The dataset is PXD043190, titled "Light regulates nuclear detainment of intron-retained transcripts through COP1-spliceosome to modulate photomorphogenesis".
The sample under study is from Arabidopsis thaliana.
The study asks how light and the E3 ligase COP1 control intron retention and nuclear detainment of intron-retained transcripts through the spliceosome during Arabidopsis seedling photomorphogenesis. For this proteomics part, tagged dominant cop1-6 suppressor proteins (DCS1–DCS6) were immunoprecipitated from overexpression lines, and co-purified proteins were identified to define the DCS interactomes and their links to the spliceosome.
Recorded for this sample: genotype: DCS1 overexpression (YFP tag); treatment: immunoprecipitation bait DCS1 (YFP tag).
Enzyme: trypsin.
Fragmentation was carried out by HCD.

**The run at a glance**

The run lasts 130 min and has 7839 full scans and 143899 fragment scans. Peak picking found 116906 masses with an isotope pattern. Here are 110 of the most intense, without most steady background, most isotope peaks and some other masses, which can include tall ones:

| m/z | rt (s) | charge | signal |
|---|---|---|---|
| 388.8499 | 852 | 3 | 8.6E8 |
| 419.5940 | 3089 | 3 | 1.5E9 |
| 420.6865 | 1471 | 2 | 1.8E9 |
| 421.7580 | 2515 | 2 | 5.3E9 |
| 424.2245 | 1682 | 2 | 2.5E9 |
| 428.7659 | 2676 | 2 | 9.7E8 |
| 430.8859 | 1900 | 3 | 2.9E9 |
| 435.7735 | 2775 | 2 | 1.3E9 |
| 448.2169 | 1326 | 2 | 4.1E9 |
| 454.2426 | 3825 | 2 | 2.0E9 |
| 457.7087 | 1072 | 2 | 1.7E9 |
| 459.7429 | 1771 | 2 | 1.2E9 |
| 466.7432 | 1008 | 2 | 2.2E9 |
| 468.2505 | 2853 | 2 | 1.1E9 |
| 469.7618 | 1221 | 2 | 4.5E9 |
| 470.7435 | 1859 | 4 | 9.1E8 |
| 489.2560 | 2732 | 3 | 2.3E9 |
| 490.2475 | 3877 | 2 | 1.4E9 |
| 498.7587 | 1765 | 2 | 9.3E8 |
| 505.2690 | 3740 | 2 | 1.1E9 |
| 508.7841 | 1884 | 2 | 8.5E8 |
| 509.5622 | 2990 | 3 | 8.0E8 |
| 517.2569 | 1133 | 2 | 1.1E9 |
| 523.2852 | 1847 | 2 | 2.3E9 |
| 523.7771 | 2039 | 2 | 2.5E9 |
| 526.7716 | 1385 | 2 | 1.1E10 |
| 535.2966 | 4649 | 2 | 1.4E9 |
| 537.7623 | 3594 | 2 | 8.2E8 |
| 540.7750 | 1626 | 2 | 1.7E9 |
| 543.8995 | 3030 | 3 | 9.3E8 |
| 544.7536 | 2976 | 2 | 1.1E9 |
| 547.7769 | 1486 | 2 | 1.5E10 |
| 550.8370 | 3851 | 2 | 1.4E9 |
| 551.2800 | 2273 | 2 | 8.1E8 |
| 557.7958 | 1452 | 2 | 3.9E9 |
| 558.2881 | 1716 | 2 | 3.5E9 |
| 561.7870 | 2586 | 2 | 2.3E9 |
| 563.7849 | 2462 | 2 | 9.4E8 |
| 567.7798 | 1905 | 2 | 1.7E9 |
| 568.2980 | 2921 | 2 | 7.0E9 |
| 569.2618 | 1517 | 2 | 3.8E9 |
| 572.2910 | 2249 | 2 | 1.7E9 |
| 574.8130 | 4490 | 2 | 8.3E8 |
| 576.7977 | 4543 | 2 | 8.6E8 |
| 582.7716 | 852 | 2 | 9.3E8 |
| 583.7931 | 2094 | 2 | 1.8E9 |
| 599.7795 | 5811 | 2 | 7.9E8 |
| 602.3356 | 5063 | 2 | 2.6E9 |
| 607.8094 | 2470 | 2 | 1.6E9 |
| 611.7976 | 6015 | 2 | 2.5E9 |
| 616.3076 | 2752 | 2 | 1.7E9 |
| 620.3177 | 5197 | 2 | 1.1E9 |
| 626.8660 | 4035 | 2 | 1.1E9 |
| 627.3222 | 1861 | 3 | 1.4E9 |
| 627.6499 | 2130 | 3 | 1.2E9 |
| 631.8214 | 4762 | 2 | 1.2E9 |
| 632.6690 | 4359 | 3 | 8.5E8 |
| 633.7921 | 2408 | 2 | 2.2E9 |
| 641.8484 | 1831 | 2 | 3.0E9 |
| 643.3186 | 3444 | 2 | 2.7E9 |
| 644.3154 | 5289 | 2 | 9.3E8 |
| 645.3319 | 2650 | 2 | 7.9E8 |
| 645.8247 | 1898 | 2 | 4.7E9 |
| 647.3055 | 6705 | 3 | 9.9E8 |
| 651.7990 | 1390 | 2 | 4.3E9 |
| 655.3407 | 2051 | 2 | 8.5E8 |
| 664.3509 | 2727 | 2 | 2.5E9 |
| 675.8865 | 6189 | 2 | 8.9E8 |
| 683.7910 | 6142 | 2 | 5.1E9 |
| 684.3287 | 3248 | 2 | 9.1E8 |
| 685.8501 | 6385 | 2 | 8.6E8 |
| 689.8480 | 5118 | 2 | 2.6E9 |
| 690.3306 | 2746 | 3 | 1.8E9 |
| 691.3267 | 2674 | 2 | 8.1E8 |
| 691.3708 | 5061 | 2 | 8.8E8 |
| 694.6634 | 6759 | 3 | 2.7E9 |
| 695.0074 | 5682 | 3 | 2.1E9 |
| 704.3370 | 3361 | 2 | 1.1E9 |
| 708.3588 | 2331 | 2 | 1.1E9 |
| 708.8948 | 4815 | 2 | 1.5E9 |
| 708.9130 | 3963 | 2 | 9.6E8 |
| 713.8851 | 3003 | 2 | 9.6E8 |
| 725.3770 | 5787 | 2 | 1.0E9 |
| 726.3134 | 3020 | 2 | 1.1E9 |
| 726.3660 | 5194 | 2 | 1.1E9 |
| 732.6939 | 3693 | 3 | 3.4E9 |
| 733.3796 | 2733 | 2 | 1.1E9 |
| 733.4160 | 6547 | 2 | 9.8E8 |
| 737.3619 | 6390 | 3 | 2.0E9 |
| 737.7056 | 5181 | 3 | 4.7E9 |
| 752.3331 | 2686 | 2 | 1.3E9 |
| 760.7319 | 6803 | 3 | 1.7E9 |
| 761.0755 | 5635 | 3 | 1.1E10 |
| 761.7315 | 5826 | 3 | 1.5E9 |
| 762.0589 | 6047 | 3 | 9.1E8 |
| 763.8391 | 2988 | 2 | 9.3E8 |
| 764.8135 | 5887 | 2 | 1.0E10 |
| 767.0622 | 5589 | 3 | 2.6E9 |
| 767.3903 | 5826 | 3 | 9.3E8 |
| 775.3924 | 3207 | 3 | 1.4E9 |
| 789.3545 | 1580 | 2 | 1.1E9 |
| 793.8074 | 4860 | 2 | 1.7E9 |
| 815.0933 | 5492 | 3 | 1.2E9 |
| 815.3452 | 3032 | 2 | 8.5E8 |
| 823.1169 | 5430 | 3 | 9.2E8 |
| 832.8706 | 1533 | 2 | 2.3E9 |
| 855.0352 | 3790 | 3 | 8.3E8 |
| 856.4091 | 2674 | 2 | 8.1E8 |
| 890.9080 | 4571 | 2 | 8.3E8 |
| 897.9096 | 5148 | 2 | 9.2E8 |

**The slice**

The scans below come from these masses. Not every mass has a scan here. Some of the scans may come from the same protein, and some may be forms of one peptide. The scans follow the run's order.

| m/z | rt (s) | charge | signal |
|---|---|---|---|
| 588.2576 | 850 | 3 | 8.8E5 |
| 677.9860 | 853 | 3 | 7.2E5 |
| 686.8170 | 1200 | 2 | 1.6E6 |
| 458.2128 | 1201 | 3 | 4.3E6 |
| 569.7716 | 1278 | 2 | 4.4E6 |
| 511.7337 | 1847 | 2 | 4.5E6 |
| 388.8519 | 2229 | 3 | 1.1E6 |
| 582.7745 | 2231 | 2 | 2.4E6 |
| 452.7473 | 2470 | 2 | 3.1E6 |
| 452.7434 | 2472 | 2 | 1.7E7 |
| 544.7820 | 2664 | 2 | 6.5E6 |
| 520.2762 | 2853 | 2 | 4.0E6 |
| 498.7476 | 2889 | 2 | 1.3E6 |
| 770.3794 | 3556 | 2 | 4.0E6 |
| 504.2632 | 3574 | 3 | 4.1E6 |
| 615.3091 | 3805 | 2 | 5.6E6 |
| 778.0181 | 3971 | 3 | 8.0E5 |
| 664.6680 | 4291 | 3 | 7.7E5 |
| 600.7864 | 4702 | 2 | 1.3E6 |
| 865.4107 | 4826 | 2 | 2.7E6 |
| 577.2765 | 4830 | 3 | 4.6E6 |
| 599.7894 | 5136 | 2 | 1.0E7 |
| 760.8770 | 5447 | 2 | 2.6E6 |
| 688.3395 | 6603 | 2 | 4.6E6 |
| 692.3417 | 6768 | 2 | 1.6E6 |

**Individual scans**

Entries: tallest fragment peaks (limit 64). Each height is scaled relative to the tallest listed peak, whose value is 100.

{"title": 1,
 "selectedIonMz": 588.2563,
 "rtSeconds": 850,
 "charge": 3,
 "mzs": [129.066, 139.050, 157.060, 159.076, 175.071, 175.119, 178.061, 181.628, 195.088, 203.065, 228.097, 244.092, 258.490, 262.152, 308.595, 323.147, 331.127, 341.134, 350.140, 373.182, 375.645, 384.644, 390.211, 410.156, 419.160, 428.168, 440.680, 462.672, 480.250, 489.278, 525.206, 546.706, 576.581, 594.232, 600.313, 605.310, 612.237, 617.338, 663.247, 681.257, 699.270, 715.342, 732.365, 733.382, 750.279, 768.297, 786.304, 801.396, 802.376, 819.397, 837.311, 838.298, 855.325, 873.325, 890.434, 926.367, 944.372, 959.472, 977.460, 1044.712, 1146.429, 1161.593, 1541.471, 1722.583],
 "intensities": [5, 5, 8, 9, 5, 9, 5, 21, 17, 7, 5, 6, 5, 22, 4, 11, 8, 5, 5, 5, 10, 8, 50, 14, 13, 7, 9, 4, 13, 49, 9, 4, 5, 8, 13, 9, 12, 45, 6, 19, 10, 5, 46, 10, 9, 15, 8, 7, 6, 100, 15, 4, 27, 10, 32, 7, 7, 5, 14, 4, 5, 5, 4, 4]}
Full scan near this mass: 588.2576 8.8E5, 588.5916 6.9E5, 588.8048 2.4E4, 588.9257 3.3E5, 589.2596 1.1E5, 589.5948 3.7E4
Fragment matches: y1 at 175.119, y2 at 262.152, y3 at 390.211, y4 at 489.278, y5 at 617.338, y6 at 732.365, y7 at 819.397, y8 at 890.434, y9 at 977.460, b2 at 195.088, b3 at 323.147, b5 at 525.206, b6 at 612.237, b7 at 699.270, b7^2 at 350.140, b8 at 786.304, b10 at 944.372, b12 at 1146.429, y3-NH3 at 373.182, y5-NH3 at 600.313, y6-NH3 at 715.342, y7-NH3 at 802.376, b6-H2O at 594.232, b7-H2O at 681.257, b7-H2O^2 at 341.134, b8-H2O at 768.297, b9-H2O at 855.325, b9-H2O^2 at 428.168, b10-H2O at 926.367, int. SS-H2O at 157.060, int. SA at 159.076, int. SS at 175.071, int. SD at 203.065, int. DQ at 244.092, int. QSD at 331.127
Assignment: GHQSDSSSSASDQVQSR, probability 99%
Source protein: 1,4-alpha-glucan-branching enzyme 2-1, chloroplastic/amyloplastic (SBE2.1, O23647)

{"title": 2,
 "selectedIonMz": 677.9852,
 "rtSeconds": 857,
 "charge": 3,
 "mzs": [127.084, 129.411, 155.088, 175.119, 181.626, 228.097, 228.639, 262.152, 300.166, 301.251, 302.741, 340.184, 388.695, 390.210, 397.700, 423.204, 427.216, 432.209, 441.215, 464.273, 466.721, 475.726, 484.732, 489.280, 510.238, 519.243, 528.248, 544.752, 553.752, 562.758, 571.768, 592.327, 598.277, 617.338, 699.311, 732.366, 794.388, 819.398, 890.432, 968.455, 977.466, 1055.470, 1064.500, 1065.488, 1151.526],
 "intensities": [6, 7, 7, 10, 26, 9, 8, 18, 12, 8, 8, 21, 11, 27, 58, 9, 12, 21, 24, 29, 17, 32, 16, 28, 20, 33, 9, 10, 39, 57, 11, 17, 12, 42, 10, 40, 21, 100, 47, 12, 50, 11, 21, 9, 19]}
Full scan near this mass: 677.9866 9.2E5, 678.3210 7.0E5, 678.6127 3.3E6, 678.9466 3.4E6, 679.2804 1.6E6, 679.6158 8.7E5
Relative to scan 1, this peptide measures about 269.19 Da heavier. The peaks in common include that scan's y2, y3, y4, y5, y6, y7, y8 and y9. Moved by the same mass, divided by the ion's charge: scan 1's b2 to 464.273 (b4 here), b3 to 592.327 (b5 here), b5 to 794.388 (b7 here), b7 to 968.455 (b9 here), b7^2 to 484.732 (b9^2 here).
Fragment matches: y1 at 175.119, y2 at 262.152, y3 at 390.210, y4 at 489.280, y5 at 617.338, y6 at 732.366, y7 at 819.398, y8 at 890.432, y9 at 977.466, y10 at 1064.500, y11 at 1151.526, b4 at 464.273, b5 at 592.327, b6^2 at 340.184, b7 at 794.388, b7^2 at 397.700, b8^2 at 441.215, b9 at 968.455, b9^2 at 484.732, b10^2 at 528.248, b11^2 at 571.768, y5-H2O^2 at 300.166, b7-H2O^2 at 388.695, b8-H2O^2 at 432.209, b9-H2O^2 at 475.726, b10-H2O^2 at 519.243, b11-H2O^2 at 562.758, b12-H2O^2 at 598.277, b14-H2O^2 at 699.311
Assignment: LRGHQSDSSSSASDQVQSR, probability 99%
Source protein: 1,4-alpha-glucan-branching enzyme 2-1, chloroplastic/amyloplastic (SBE2.1, O23647)

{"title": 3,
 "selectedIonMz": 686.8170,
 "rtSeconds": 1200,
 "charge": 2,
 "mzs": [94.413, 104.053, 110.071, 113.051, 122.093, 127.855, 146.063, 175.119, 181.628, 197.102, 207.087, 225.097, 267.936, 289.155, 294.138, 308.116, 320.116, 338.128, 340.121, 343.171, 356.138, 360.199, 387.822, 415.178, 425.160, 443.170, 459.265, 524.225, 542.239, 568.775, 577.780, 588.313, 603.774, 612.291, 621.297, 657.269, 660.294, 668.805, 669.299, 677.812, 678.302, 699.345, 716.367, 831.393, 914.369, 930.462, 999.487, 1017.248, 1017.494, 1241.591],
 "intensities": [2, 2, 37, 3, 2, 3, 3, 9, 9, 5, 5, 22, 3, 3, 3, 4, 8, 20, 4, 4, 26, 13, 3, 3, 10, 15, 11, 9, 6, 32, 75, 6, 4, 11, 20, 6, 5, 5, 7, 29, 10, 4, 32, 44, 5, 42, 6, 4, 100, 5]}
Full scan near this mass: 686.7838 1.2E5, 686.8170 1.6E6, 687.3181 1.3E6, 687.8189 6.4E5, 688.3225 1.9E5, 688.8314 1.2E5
Fragment matches: y1 at 175.119, y3 at 360.199, y4 at 459.265, y5 at 588.313, y6 at 716.367, y7 at 831.393, y8 at 930.462, y9 at 1017.494, y10^2 at 577.780, y11 at 1241.591, y11^2 at 621.297, b3 at 356.138, b4 at 443.170, b5 at 542.239, b6 at 657.269, b8 at 914.369, y3-NH3 at 343.171, y6-NH3 at 699.345, y9-H2O at 999.487, y10-H2O^2 at 568.775, y11-H2O^2 at 612.291, b3-H2O at 338.128, b4-H2O at 425.160, b5-H2O at 524.225, a4 at 415.178, parent-H2O^2 at 677.812, parent-NH3^2 at 678.302, int. SH-CO at 197.102, int. SH-H2O at 207.087, int. SH at 225.097, imm. M at 104.053, imm. H at 110.071
Assignment: MSHSVDQEVGQR, probability 99%
Source protein: 1,4-alpha-glucan-branching enzyme 2-1, chloroplastic/amyloplastic (SBE2.1, O23647)

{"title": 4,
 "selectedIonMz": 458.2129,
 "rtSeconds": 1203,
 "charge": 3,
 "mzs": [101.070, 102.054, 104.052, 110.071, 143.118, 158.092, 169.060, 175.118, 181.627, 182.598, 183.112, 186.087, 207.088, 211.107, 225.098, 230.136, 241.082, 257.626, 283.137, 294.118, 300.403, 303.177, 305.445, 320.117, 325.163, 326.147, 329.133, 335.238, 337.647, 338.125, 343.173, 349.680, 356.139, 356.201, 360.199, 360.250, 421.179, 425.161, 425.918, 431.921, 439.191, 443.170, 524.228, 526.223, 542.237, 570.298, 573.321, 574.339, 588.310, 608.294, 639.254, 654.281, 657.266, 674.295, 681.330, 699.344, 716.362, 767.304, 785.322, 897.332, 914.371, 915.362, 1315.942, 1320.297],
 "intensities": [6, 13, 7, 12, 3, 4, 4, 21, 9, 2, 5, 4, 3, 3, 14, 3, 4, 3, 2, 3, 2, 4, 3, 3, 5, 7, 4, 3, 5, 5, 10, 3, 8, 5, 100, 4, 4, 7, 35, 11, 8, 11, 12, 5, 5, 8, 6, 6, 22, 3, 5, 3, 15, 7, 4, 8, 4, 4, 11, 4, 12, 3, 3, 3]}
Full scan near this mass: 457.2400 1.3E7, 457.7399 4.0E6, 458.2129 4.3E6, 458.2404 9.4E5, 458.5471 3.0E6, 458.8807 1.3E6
Same neutral mass as scan 3, at another charge and at about the same time. The peaks in common include scan 3's b4, b5, b6, b8, y1, y3, y5 and y6.
Fragment matches: y1 at 175.118, y2 at 303.177, y3 at 360.199, y4^2 at 230.136, y5 at 588.310, y6 at 716.362, b3 at 356.139, b4 at 443.170, b5 at 542.237, b6 at 657.266, b6^2 at 329.133, b7 at 785.322, b8 at 914.371, y1-NH3 at 158.092, y3-NH3 at 343.173, y5-H2O at 570.298, y6-NH3 at 699.344, y6-H2O^2 at 349.680, b3-H2O at 338.125, b4-H2O at 425.161, b5-H2O at 524.228, b6-H2O at 639.254, b7-H2O at 767.304, b8-NH3 at 897.332, int. GQ at 186.087, int. SH-H2O at 207.088, int. SH at 225.098, int. HSVD at 439.191, imm. Q at 101.070, imm. E at 102.054, imm. M at 104.052, imm. H at 110.071
Assignment: MSHSVDQEVGQR, probability 99%
Source protein: 1,4-alpha-glucan-branching enzyme 2-1, chloroplastic/amyloplastic (SBE2.1, O23647)

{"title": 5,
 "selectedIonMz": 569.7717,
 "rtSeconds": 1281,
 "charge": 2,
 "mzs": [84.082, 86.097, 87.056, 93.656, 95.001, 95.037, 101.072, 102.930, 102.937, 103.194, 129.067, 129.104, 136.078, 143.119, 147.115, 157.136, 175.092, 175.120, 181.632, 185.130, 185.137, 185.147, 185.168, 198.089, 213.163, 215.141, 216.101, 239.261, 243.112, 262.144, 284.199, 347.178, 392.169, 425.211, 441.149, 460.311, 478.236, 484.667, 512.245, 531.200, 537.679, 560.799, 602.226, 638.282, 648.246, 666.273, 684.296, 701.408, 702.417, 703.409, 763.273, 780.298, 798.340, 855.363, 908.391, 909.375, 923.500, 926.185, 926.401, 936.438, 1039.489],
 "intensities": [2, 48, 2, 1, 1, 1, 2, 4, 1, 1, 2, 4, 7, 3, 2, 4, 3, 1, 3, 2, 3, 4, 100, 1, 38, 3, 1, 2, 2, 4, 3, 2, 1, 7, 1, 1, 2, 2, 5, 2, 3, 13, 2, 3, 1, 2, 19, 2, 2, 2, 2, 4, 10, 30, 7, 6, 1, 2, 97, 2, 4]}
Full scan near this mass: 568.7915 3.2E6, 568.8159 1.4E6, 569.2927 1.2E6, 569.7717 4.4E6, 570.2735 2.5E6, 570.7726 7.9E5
Fragment matches: y1 at 147.115, y2 at 262.144, y3 at 425.211, y4 at 512.245, y6 at 684.296, y7 at 798.340, y8 at 855.363, y9 at 926.401, y10 at 1039.489, b2 at 213.163, b3 at 284.199, y1-H2O at 129.104, y9-H2O at 908.391, y9-NH3 at 909.375, a2 at 185.168, int. AG-CO at 101.072, int. AG at 129.067, int. IA-CO at 157.136, int. IA at 185.130, int. AGN at 243.112, imm. K-NH3 at 84.082, imm. L/I at 86.097, imm. N at 87.056, imm. Y at 136.078
Assignment: VIAGNN[Deamidated]GSYDK, probability 95%
Source protein: 1,4-alpha-glucan-branching enzyme 2-1, chloroplastic/amyloplastic (SBE2.1, O23647)

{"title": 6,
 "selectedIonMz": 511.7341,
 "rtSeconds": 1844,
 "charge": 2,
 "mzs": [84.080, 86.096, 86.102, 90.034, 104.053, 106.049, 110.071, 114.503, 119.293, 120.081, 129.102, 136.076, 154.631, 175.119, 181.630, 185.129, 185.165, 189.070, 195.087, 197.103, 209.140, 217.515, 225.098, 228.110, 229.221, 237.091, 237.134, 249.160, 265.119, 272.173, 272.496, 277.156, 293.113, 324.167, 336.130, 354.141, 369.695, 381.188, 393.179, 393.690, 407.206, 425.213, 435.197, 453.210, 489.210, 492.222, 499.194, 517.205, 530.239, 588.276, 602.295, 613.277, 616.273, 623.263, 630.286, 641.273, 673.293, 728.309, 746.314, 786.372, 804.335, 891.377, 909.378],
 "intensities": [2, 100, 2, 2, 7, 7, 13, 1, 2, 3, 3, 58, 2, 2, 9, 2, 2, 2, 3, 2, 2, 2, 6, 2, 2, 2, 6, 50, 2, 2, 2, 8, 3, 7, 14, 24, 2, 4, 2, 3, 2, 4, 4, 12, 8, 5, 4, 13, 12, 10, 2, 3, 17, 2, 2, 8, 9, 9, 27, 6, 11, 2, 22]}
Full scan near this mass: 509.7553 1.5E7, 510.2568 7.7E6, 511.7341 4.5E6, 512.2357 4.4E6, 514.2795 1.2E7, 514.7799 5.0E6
Fragment matches: y1 at 106.049, y2 at 237.091, y4 at 393.179, y5 at 530.239, y7 at 746.314, y8 at 909.378, b2 at 277.156, b5 at 630.286, b7 at 786.372, b7^2 at 393.690, y7-H2O at 728.309, y8-H2O at 891.377, a2 at 249.160, a5 at 602.295, int. GM at 189.070, int. SH-CO at 197.103, int. HV-CO at 209.140, int. SH at 225.098, int. HV at 237.134, int. YE-CO at 265.119, int. YE at 293.113, int. SHV at 324.167, int. ESH-H2O at 336.130, int. ESH at 354.141, int. SHVG at 381.188, int. ESHV at 453.210, int. YESH at 517.205, imm. L/I at 86.096, imm. M at 104.053, imm. H at 110.071, imm. Y at 136.076
Assignment: IYESHVGMS, probability 98%
Source protein: 1,4-alpha-glucan-branching enzyme 2-1, chloroplastic/amyloplastic (SBE2.1, O23647)

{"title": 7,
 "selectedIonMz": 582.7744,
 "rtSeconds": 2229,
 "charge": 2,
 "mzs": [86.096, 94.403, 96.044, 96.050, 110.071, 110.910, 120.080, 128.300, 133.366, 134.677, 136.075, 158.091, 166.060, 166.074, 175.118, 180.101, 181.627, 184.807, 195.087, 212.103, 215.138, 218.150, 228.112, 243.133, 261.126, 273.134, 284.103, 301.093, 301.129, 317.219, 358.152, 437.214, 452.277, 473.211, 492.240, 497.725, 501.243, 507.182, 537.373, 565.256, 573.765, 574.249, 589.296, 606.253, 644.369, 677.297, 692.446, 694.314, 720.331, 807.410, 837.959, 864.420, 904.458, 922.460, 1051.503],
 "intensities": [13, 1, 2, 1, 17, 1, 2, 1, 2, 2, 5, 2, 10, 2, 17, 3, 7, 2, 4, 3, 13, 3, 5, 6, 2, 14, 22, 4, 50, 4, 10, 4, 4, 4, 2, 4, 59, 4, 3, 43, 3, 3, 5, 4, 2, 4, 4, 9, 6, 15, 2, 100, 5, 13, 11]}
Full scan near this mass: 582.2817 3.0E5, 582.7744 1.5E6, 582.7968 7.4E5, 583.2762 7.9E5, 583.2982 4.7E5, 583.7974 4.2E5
Fragment matches: y1 at 175.118, y3 at 437.214, y5 at 694.314, y7 at 864.420, y8^2 at 501.243, b2 at 301.129, b3 at 358.152, y1-NH3 at 158.091, y8-H2O^2 at 492.240, a2 at 273.134, parent-H2O^2 at 573.765, int. HG at 195.087, imm. L/I at 86.096, imm. H at 110.071, imm. F at 120.080, imm. Y at 136.075
Assignment: YHGLQEFDR, probability 99%
Source protein: 1,4-alpha-glucan-branching enzyme 2-1, chloroplastic/amyloplastic (SBE2.1, O23647)

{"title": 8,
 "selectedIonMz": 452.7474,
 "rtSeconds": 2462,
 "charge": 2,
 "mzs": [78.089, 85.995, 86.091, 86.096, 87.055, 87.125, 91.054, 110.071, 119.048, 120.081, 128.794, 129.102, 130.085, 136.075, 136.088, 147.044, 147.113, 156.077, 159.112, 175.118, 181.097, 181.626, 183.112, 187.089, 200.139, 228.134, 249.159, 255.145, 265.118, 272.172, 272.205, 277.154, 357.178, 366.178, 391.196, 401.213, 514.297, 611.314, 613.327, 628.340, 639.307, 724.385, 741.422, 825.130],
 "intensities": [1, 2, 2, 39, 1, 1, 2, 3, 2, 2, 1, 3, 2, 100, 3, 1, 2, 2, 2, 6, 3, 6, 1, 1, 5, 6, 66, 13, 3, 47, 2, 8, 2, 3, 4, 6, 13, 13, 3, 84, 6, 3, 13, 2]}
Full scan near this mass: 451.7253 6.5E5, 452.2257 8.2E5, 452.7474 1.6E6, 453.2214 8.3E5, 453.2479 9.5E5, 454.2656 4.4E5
Fragment matches: y1 at 175.118, y2 at 272.172, y3 at 401.213, y4 at 514.297, y5 at 628.340, y6 at 741.422, b2 at 277.154, b3 at 391.196, y2-NH3 at 255.145, y5-NH3 at 611.314, a2 at 249.159, int. IN-CO at 200.139, int. IN at 228.134, int. NIE at 357.178, imm. L/I at 86.096, imm. N at 87.055, imm. Y at 136.075
Assignment: YINIEPR, probability 99%
Source protein: N-acetyltransferase domain-containing protein (AXX17_At5g11070, A0A178UG73)

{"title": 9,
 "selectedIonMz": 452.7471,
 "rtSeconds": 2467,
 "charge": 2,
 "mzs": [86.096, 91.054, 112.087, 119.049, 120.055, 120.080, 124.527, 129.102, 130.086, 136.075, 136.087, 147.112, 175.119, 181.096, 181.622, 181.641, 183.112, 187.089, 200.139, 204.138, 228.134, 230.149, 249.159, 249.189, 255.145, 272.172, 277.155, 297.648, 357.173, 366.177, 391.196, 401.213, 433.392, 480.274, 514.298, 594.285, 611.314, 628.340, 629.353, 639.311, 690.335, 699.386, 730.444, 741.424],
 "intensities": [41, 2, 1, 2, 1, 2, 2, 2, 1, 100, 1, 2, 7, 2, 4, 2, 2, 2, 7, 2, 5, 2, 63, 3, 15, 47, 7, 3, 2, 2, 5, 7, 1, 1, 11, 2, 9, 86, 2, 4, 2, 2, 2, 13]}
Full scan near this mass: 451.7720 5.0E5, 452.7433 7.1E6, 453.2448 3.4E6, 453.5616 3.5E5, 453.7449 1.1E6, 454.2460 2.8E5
The same precursor as scan 8 and at about the same time. Recurring here: scan 8's b2, b3, y1, y2, y3, y4, y5 and y6.
Fragment matches: y1 at 175.119, y2 at 272.172, y3 at 401.213, y4 at 514.298, y5 at 628.340, y6 at 741.424, b2 at 277.155, b3 at 391.196, y2-NH3 at 255.145, y5-NH3 at 611.314, a2 at 249.159, int. IN-CO at 200.139, int. IN at 228.134, int. NIE at 357.173, imm. L/I at 86.096, imm. R-NH3 at 112.087, imm. Y at 136.075
Assignment: YINIEPR, probability 99%
Source protein: N-acetyltransferase domain-containing protein (AXX17_At5g11070, A0A178UG73)

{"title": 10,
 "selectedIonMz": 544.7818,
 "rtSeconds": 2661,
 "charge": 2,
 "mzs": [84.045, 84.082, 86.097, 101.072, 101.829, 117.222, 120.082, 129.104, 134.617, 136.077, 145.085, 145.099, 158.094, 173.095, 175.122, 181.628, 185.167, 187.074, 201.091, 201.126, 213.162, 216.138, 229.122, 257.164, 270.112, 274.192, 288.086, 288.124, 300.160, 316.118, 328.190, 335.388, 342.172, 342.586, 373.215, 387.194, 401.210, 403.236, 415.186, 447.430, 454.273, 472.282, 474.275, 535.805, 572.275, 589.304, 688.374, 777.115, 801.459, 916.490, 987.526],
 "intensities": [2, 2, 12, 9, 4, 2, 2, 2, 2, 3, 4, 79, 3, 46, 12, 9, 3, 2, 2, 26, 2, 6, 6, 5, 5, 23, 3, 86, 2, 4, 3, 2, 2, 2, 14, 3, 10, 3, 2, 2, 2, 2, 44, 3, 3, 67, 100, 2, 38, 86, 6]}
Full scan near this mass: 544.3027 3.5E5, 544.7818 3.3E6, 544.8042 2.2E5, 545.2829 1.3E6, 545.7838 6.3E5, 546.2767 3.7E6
Fragment matches: y1 at 175.122, y4 at 474.275, y5 at 589.304, y6 at 688.374, y7 at 801.459, b2 at 201.091, b3 at 288.124, b4 at 401.210, y1-NH3 at 158.094, y5-NH3 at 572.275, b3-H2O at 270.112, a2 at 173.095, a4 at 373.215, int. LV-CO at 185.167, int. SL at 201.126, int. LV at 213.162, int. EIG at 300.160, int. LVD at 328.190, imm. E-H2O at 84.045, imm. L/I at 86.097
Assignment: EASLVDEIGR, probability 99%
Source protein: TF-B3 domain-containing protein (AN1_LOCUS27034, A0A654GES8)

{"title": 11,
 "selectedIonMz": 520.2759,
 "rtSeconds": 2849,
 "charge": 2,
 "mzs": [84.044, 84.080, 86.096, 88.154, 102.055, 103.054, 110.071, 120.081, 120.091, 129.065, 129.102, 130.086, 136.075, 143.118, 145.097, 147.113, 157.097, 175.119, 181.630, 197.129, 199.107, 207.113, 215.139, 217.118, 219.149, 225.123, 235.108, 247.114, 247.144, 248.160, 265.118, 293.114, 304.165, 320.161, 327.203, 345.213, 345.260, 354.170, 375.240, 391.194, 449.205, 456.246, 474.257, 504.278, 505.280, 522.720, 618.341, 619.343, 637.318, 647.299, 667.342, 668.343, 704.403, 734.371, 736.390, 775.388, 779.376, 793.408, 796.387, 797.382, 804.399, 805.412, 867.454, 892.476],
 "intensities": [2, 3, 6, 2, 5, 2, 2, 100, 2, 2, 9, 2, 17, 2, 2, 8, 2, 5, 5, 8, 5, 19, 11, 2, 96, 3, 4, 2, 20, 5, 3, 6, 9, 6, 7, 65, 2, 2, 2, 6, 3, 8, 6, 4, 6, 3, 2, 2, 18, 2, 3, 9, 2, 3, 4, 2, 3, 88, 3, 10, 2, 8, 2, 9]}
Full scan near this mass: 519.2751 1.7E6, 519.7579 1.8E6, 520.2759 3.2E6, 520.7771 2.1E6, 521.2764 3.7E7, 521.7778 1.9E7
Fragment matches: y1 at 147.113, y2 at 248.160, y3 at 345.213, y4 at 474.257, y5 at 637.318, y6 at 736.390, y7 at 793.408, y8 at 892.476, b2 at 247.144, b3 at 304.165, y1-H2O at 129.102, y1-NH3 at 130.086, y3-H2O at 327.203, y4-H2O at 456.246, a2 at 219.149, int. VG at 157.097, int. PT at 199.107, int. YE-CO at 265.118, int. YE at 293.114, int. GVY at 320.161, int. GVYE at 449.205, imm. E-H2O at 84.044, imm. K-NH3 at 84.080, imm. E at 102.055, imm. F at 120.081, imm. Y at 136.075
Assignment: FVGVYEPTK, probability 99%
Source protein: S-adenosylmethionine carrier 1, chloroplastic/mitochondrial (SAMC1, Q94AG6)

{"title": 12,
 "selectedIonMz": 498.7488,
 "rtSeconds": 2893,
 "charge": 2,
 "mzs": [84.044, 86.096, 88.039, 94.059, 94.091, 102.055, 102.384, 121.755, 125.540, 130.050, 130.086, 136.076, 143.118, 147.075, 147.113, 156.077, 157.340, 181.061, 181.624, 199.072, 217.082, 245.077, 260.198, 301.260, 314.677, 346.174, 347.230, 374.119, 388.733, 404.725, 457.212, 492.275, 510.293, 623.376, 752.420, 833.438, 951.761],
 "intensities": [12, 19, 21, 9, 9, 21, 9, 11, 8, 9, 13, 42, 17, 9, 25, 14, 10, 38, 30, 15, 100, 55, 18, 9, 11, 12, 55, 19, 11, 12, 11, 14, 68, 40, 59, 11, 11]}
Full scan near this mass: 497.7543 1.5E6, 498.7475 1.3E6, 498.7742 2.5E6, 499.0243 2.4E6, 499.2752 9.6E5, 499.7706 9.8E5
Fragment matches: y1 at 147.113, y2 at 260.198, y3 at 347.230, y4 at 510.293, y5 at 623.376, y6 at 752.420, b2 at 245.077, b3 at 374.119, y1-NH3 at 130.086, a1 at 88.039, a2 at 217.082, imm. E-H2O at 84.044, imm. L/I at 86.096, imm. E at 102.055, imm. Y at 136.076
Assignment: DEEIYSIK, probability 99%
Source protein: Callose synthase 10 (CALS10, Q9SJM0)

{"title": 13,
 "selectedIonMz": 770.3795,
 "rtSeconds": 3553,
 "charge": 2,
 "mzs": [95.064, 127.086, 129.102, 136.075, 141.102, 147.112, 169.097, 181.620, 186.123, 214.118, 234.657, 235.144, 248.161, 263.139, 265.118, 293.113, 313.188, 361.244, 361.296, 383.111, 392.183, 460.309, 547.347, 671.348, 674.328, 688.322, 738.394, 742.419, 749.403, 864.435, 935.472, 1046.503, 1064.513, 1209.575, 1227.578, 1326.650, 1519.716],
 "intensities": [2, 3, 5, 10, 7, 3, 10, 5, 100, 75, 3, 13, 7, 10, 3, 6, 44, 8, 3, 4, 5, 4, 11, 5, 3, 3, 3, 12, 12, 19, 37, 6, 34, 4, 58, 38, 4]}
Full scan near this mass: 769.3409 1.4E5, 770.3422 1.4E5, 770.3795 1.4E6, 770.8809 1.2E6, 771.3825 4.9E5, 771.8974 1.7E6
Fragment matches: y1 at 147.112, y2 at 248.161, y3 at 361.244, y4 at 460.309, y5 at 547.347, y7 at 749.403, y8 at 864.435, y9 at 935.472, y10 at 1064.513, y11 at 1227.578, y12 at 1326.650, b2 at 214.118, b3 at 313.188, y1-H2O at 129.102, y10-H2O at 1046.503, y11-H2O at 1209.575, a2 at 186.123, int. VY-CO at 235.144, int. VY at 263.139, int. YE-CO at 265.118, int. YE at 293.113, int. VYE at 392.183, imm. Y at 136.075
Assignment: NVVYEADSDSVLTK, probability 99%
Source protein: SufE-like protein 1, chloroplastic/mitochondrial (SUFE1, Q84W65)

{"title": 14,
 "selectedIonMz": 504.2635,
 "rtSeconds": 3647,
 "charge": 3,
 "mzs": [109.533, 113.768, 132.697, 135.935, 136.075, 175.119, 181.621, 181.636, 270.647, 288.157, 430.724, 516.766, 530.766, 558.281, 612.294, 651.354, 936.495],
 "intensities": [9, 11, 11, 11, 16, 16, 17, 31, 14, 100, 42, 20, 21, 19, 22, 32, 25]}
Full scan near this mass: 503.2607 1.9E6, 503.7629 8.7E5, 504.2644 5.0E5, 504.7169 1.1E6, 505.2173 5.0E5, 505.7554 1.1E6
Fragment matches: y1 at 175.119, y5 at 651.354, y8 at 936.495, b4^2 at 288.157, b7^2 at 430.724, b9^2 at 530.766, b10^2 at 612.294, b4-NH3 at 558.281, imm. Y at 136.075
Assignment: RRFDLGDAEYLR, probability 90%
Source protein: 1,4-alpha-glucan-branching enzyme 2-1, chloroplastic/amyloplastic (SBE2.1, O23647)

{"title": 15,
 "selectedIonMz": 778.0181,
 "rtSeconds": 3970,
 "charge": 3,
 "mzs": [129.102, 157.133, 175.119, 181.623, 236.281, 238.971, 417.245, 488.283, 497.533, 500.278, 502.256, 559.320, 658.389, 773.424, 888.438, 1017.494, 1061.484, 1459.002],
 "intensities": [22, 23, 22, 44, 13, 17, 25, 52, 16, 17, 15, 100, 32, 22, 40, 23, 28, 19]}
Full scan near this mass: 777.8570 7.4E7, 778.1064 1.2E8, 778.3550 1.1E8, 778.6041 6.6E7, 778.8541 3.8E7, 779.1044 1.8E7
Fragment matches: y1 at 175.119, y3 at 417.245, y4 at 488.283, y5 at 559.320, y6 at 658.389, y8 at 888.438, y9 at 1017.494, a2 at 157.133
Assignment: AIKEELGDNDDDEDDVAALER, probability 90%
Source protein: Lon protease homolog 2, peroxisomal (LON2, O64948)

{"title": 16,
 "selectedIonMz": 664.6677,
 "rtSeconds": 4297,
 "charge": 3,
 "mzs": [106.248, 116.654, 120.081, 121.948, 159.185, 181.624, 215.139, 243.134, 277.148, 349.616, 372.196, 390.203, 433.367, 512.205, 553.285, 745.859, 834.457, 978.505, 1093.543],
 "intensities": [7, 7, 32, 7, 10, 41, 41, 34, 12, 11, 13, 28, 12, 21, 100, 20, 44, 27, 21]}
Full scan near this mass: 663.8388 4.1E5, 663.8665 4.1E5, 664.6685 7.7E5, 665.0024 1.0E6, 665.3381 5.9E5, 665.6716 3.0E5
Fragment matches: y5 at 553.285, y5^2 at 277.148, y8 at 834.457, y10 at 978.505, y11 at 1093.543, b2 at 243.134, b3 at 390.203, b3-H2O at 372.196, a2 at 215.139, imm. F at 120.081
Assignment: EIFLPNNADGSPAIPHGSR, probability 90%
Source protein: 1,4-alpha-glucan-branching enzyme 2-1, chloroplastic/amyloplastic (SBE2.1, O23647)

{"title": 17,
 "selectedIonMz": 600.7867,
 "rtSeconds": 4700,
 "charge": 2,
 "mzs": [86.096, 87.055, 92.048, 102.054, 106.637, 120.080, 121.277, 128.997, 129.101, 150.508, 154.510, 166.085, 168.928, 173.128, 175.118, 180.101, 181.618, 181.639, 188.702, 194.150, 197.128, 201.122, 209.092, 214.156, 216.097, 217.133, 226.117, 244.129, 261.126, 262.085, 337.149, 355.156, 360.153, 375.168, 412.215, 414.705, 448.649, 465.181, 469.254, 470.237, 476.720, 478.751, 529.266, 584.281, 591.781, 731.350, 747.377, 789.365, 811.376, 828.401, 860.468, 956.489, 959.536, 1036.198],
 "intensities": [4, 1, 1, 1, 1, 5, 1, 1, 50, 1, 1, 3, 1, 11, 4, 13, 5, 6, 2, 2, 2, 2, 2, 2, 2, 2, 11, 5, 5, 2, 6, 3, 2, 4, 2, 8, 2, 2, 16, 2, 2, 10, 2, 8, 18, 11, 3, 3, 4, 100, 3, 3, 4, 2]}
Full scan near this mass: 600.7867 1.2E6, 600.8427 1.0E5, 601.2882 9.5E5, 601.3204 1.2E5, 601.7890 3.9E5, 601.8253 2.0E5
Fragment matches: y1 at 175.118, y3 at 469.254, y4 at 584.281, y5 at 731.350, y6 at 828.401, y6^2 at 414.705, y7 at 956.489, y7^2 at 478.751, y6-NH3 at 811.376, y7-NH3^2 at 470.237, b3-H2O at 355.156, a1 at 102.054, parent-H2O^2 at 591.781, int. DK at 244.129, int. PFD at 360.153, imm. F at 120.080
Assignment: EDKPFDFFR, probability 99%
Source protein: S-adenosylmethionine carrier 1, chloroplastic/mitochondrial (SAMC1, Q94AG6)

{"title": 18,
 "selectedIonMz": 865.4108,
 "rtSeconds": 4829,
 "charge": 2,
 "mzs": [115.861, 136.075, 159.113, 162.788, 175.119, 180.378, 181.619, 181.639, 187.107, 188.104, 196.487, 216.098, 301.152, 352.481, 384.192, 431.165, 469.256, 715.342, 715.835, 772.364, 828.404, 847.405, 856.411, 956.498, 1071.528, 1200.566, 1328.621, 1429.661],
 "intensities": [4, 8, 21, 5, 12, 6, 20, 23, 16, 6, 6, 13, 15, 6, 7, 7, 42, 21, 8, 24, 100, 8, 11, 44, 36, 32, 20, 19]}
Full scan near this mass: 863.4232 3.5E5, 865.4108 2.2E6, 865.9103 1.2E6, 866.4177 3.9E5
Relative to scan 17, this peptide measures about 529.25 Da heavier. The peaks in common include that scan's y1, y3, y6 and y7.
Fragment matches: y1 at 175.119, y3 at 469.256, y6 at 828.404, y7 at 956.498, y8 at 1071.528, y9 at 1200.566, y10 at 1328.621, y11 at 1429.661, y11^2 at 715.342, y12^2 at 772.364, b2 at 187.107, b3 at 301.152, b4-H2O at 384.192, a2 at 159.113, parent-H2O^2 at 856.411, int. NT-CO at 188.104, int. NT at 216.098
Assignment: SVNTQEDKPFDFFR, probability 99%
Source protein: S-adenosylmethionine carrier 1, chloroplastic/mitochondrial (SAMC1, Q94AG6)

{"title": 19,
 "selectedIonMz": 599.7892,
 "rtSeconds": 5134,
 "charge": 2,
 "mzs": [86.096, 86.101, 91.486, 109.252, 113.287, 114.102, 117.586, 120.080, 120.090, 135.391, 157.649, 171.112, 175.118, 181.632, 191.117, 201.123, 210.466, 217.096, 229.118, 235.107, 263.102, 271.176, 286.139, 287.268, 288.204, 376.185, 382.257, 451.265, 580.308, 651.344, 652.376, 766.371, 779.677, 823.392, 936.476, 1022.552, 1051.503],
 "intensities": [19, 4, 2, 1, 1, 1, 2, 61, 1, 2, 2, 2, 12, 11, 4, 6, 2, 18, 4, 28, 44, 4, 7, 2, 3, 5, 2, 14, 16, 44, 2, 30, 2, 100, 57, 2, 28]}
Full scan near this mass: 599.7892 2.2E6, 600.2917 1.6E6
Compared with scan 14, this peptide measures about 312.20 Da lighter. The peaks in common include that scan's y1, y5 and y8.
Fragment matches: y1 at 175.118, y2 at 288.204, y3 at 451.265, y4 at 580.308, y5 at 651.344, y6 at 766.371, y7 at 823.392, y8 at 936.476, y9 at 1051.503, b2 at 263.102, b3 at 376.185, y2-NH3 at 271.176, a2 at 235.107, int. LG at 171.112, int. DL-CO at 201.123, int. DL at 229.118, int. DLG at 286.139, imm. L/I at 86.096, imm. F at 120.080
Assignment: FDLGDAEYLR, probability 99%
Source protein: 1,4-alpha-glucan-branching enzyme 2-1, chloroplastic/amyloplastic (SBE2.1, O23647)

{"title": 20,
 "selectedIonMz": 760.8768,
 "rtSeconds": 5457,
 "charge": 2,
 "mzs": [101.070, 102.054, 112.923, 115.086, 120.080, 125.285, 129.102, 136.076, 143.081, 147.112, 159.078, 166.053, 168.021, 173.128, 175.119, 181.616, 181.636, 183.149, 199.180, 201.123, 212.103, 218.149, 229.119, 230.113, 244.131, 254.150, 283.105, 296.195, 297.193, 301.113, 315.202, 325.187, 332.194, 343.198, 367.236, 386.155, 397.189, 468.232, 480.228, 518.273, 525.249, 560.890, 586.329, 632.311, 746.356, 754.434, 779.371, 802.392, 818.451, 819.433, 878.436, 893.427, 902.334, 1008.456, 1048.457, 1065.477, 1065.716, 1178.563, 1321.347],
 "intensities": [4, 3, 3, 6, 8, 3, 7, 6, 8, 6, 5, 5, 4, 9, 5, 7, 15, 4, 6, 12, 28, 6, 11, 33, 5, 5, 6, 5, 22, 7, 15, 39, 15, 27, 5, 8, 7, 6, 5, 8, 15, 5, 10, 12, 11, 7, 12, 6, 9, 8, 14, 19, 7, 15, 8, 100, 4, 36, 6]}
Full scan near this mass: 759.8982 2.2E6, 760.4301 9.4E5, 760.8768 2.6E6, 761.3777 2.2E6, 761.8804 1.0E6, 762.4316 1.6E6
Fragment matches: y1 at 147.112, y2 at 218.149, y3 at 332.194, y4 at 518.273, y5 at 632.311, y6 at 746.356, y7 at 893.427, y8 at 1008.456, y9 at 1065.477, y10 at 1178.563, b2 at 143.081, b3 at 230.113, b4 at 343.198, y1-H2O at 129.102, y2-NH3 at 201.123, y9-NH3 at 1048.457, b3-H2O at 212.103, b4-H2O at 325.187, a2 at 115.086, a4 at 315.202, int. AS at 159.078, imm. F at 120.080
Assignment: AASLIGDFNNWNAK, probability 99%
Source protein: 1,4-alpha-glucan-branching enzyme 2-1, chloroplastic/amyloplastic (SBE2.1, O23647)

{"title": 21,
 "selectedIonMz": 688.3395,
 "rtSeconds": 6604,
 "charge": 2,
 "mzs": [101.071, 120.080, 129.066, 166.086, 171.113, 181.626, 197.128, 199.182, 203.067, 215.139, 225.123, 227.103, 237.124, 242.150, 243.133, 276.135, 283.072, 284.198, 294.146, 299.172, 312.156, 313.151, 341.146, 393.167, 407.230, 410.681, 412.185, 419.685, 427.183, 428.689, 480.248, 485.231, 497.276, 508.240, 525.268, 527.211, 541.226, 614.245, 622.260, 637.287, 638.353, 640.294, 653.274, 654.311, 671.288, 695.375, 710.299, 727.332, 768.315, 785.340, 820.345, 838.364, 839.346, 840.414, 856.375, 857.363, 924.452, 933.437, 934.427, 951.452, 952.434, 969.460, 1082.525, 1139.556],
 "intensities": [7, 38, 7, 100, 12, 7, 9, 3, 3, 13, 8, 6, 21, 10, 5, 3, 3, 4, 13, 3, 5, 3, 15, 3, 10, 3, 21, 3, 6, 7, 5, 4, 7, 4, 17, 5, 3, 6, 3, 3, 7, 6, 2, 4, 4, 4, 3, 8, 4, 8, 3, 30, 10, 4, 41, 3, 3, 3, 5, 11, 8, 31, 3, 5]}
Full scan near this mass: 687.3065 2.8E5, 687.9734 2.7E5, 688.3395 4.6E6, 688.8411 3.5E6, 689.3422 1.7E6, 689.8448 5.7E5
Fragment matches: y1 at 166.086, y2 at 237.124, y3 at 294.146, y4 at 407.230, b2 at 243.133, b6 at 671.288, b7 at 785.340, b8 at 856.375, b9 at 969.460, b10 at 1082.525, b11 at 1139.556, y3-H2O at 276.135, b2-H2O at 225.123, b3-H2O at 312.156, b4-H2O at 427.183, b6-H2O at 653.274, b7-NH3 at 768.315, b8-H2O at 838.364, b8-NH3 at 839.346, b9-H2O at 951.452, b9-NH3 at 952.434, a2 at 215.139, int. GA-CO at 101.071, int. GA at 129.066, int. IG at 171.113, int. SD at 203.067, int. PE at 227.103, int. IGA at 242.150, int. LIG at 284.198, int. NAL at 299.172, int. PEN at 341.146, int. PENA at 412.185, int. PENAL at 525.268, int. PENALI at 638.353, imm. F at 120.080
Assignment: ELSDPENALIGAF, probability 99%
Source protein: S-adenosylmethionine carrier 1, chloroplastic/mitochondrial (SAMC1, Q94AG6)

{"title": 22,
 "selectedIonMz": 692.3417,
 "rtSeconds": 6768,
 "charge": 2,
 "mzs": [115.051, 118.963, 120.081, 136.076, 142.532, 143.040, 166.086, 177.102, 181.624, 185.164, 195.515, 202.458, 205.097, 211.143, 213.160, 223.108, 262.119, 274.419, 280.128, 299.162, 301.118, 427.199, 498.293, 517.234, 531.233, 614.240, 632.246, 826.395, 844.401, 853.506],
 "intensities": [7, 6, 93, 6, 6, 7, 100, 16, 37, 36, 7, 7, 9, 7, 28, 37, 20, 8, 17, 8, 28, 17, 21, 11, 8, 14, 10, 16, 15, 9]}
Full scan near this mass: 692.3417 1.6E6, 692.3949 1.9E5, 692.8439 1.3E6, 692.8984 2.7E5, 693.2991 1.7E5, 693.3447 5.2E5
Fragment matches: y1 at 166.086, y2 at 223.108, y3 at 280.128, y4 at 427.199, b2 at 213.160, b8 at 844.401, y2-H2O at 205.097, y3-H2O at 262.119, b8-H2O at 826.395, a2 at 185.164, int. GG at 115.051, imm. F at 120.081
Assignment: IVLDSDNSLFGGF, probability 99%
Source protein: 1,4-alpha-glucan-branching enzyme 2-1, chloroplastic/amyloplastic (SBE2.1, O23647)

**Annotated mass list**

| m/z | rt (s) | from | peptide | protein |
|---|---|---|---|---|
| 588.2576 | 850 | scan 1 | GHQSDSSSSASDQVQSR | SBE2.1 |
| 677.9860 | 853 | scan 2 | LRGHQSDSSSSASDQVQSR | SBE2.1 |
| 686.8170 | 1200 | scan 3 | MSHSVDQEVGQR | SBE2.1 |
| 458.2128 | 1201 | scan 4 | MSHSVDQEVGQR | SBE2.1 |
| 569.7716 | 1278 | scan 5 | VIAGNN[Deamidated]GSYDK | SBE2.1 |
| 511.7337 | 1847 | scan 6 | IYESHVGMS | SBE2.1 |
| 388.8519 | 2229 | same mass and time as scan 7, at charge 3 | YHGLQEFDR | SBE2.1 |
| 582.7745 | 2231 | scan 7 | YHGLQEFDR | SBE2.1 |
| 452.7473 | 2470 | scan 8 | YINIEPR | N-acetyltransferase domain-containing protein (A0A178UG73) |
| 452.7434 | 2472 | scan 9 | YINIEPR | N-acetyltransferase domain-containing protein (A0A178UG73) |
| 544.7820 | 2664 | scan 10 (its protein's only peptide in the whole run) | EASLVDEIGR | TF-B3 domain-containing protein (A0A654GES8) (rests on one peptide) |
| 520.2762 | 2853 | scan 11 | FVGVYEPTK | SAMC1 |
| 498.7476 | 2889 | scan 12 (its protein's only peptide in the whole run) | DEEIYSIK | CALS10 (rests on one peptide) |
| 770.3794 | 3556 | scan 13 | NVVYEADSDSVLTK | SUFE1 |
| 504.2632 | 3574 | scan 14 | RRFDLGDAEYLR | SBE2.1 |
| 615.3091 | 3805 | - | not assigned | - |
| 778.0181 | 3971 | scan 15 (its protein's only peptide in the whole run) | AIKEELGDNDDDEDDVAALER | LON2 (rests on one peptide) |
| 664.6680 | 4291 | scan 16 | EIFLPNNADGSPAIPHGSR | SBE2.1 |
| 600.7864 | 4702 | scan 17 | EDKPFDFFR | SAMC1 |
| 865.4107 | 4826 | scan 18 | SVNTQEDKPFDFFR | SAMC1 |
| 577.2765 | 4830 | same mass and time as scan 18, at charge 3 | SVNTQEDKPFDFFR | SAMC1 |
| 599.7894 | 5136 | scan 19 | FDLGDAEYLR | SBE2.1 |
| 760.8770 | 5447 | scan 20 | AASLIGDFNNWNAK | SBE2.1 |
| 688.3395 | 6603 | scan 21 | ELSDPENALIGAF | SAMC1 |
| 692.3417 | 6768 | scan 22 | IVLDSDNSLFGGF | SBE2.1 |

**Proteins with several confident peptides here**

- Scans 1, 2, 3, 4, 5, 6, 7, 14, 16, 19, 20 and 22: 11 peptides of 1,4-alpha-glucan-branching enzyme 2-1, chloroplastic/amyloplastic (SBE2.1, O23647). These scans cover residues 72-90, 138-149, 225-238, 251-269, 328-336, 691-701, 704-724 and 787-799 of its 858 residues.
- Scans 11, 17, 18 and 21: 4 peptides of S-adenosylmethionine carrier 1, chloroplastic/mitochondrial (SAMC1, Q94AG6). These scans cover residues 39-52, 114-122 and 223-235 of its 325 residues.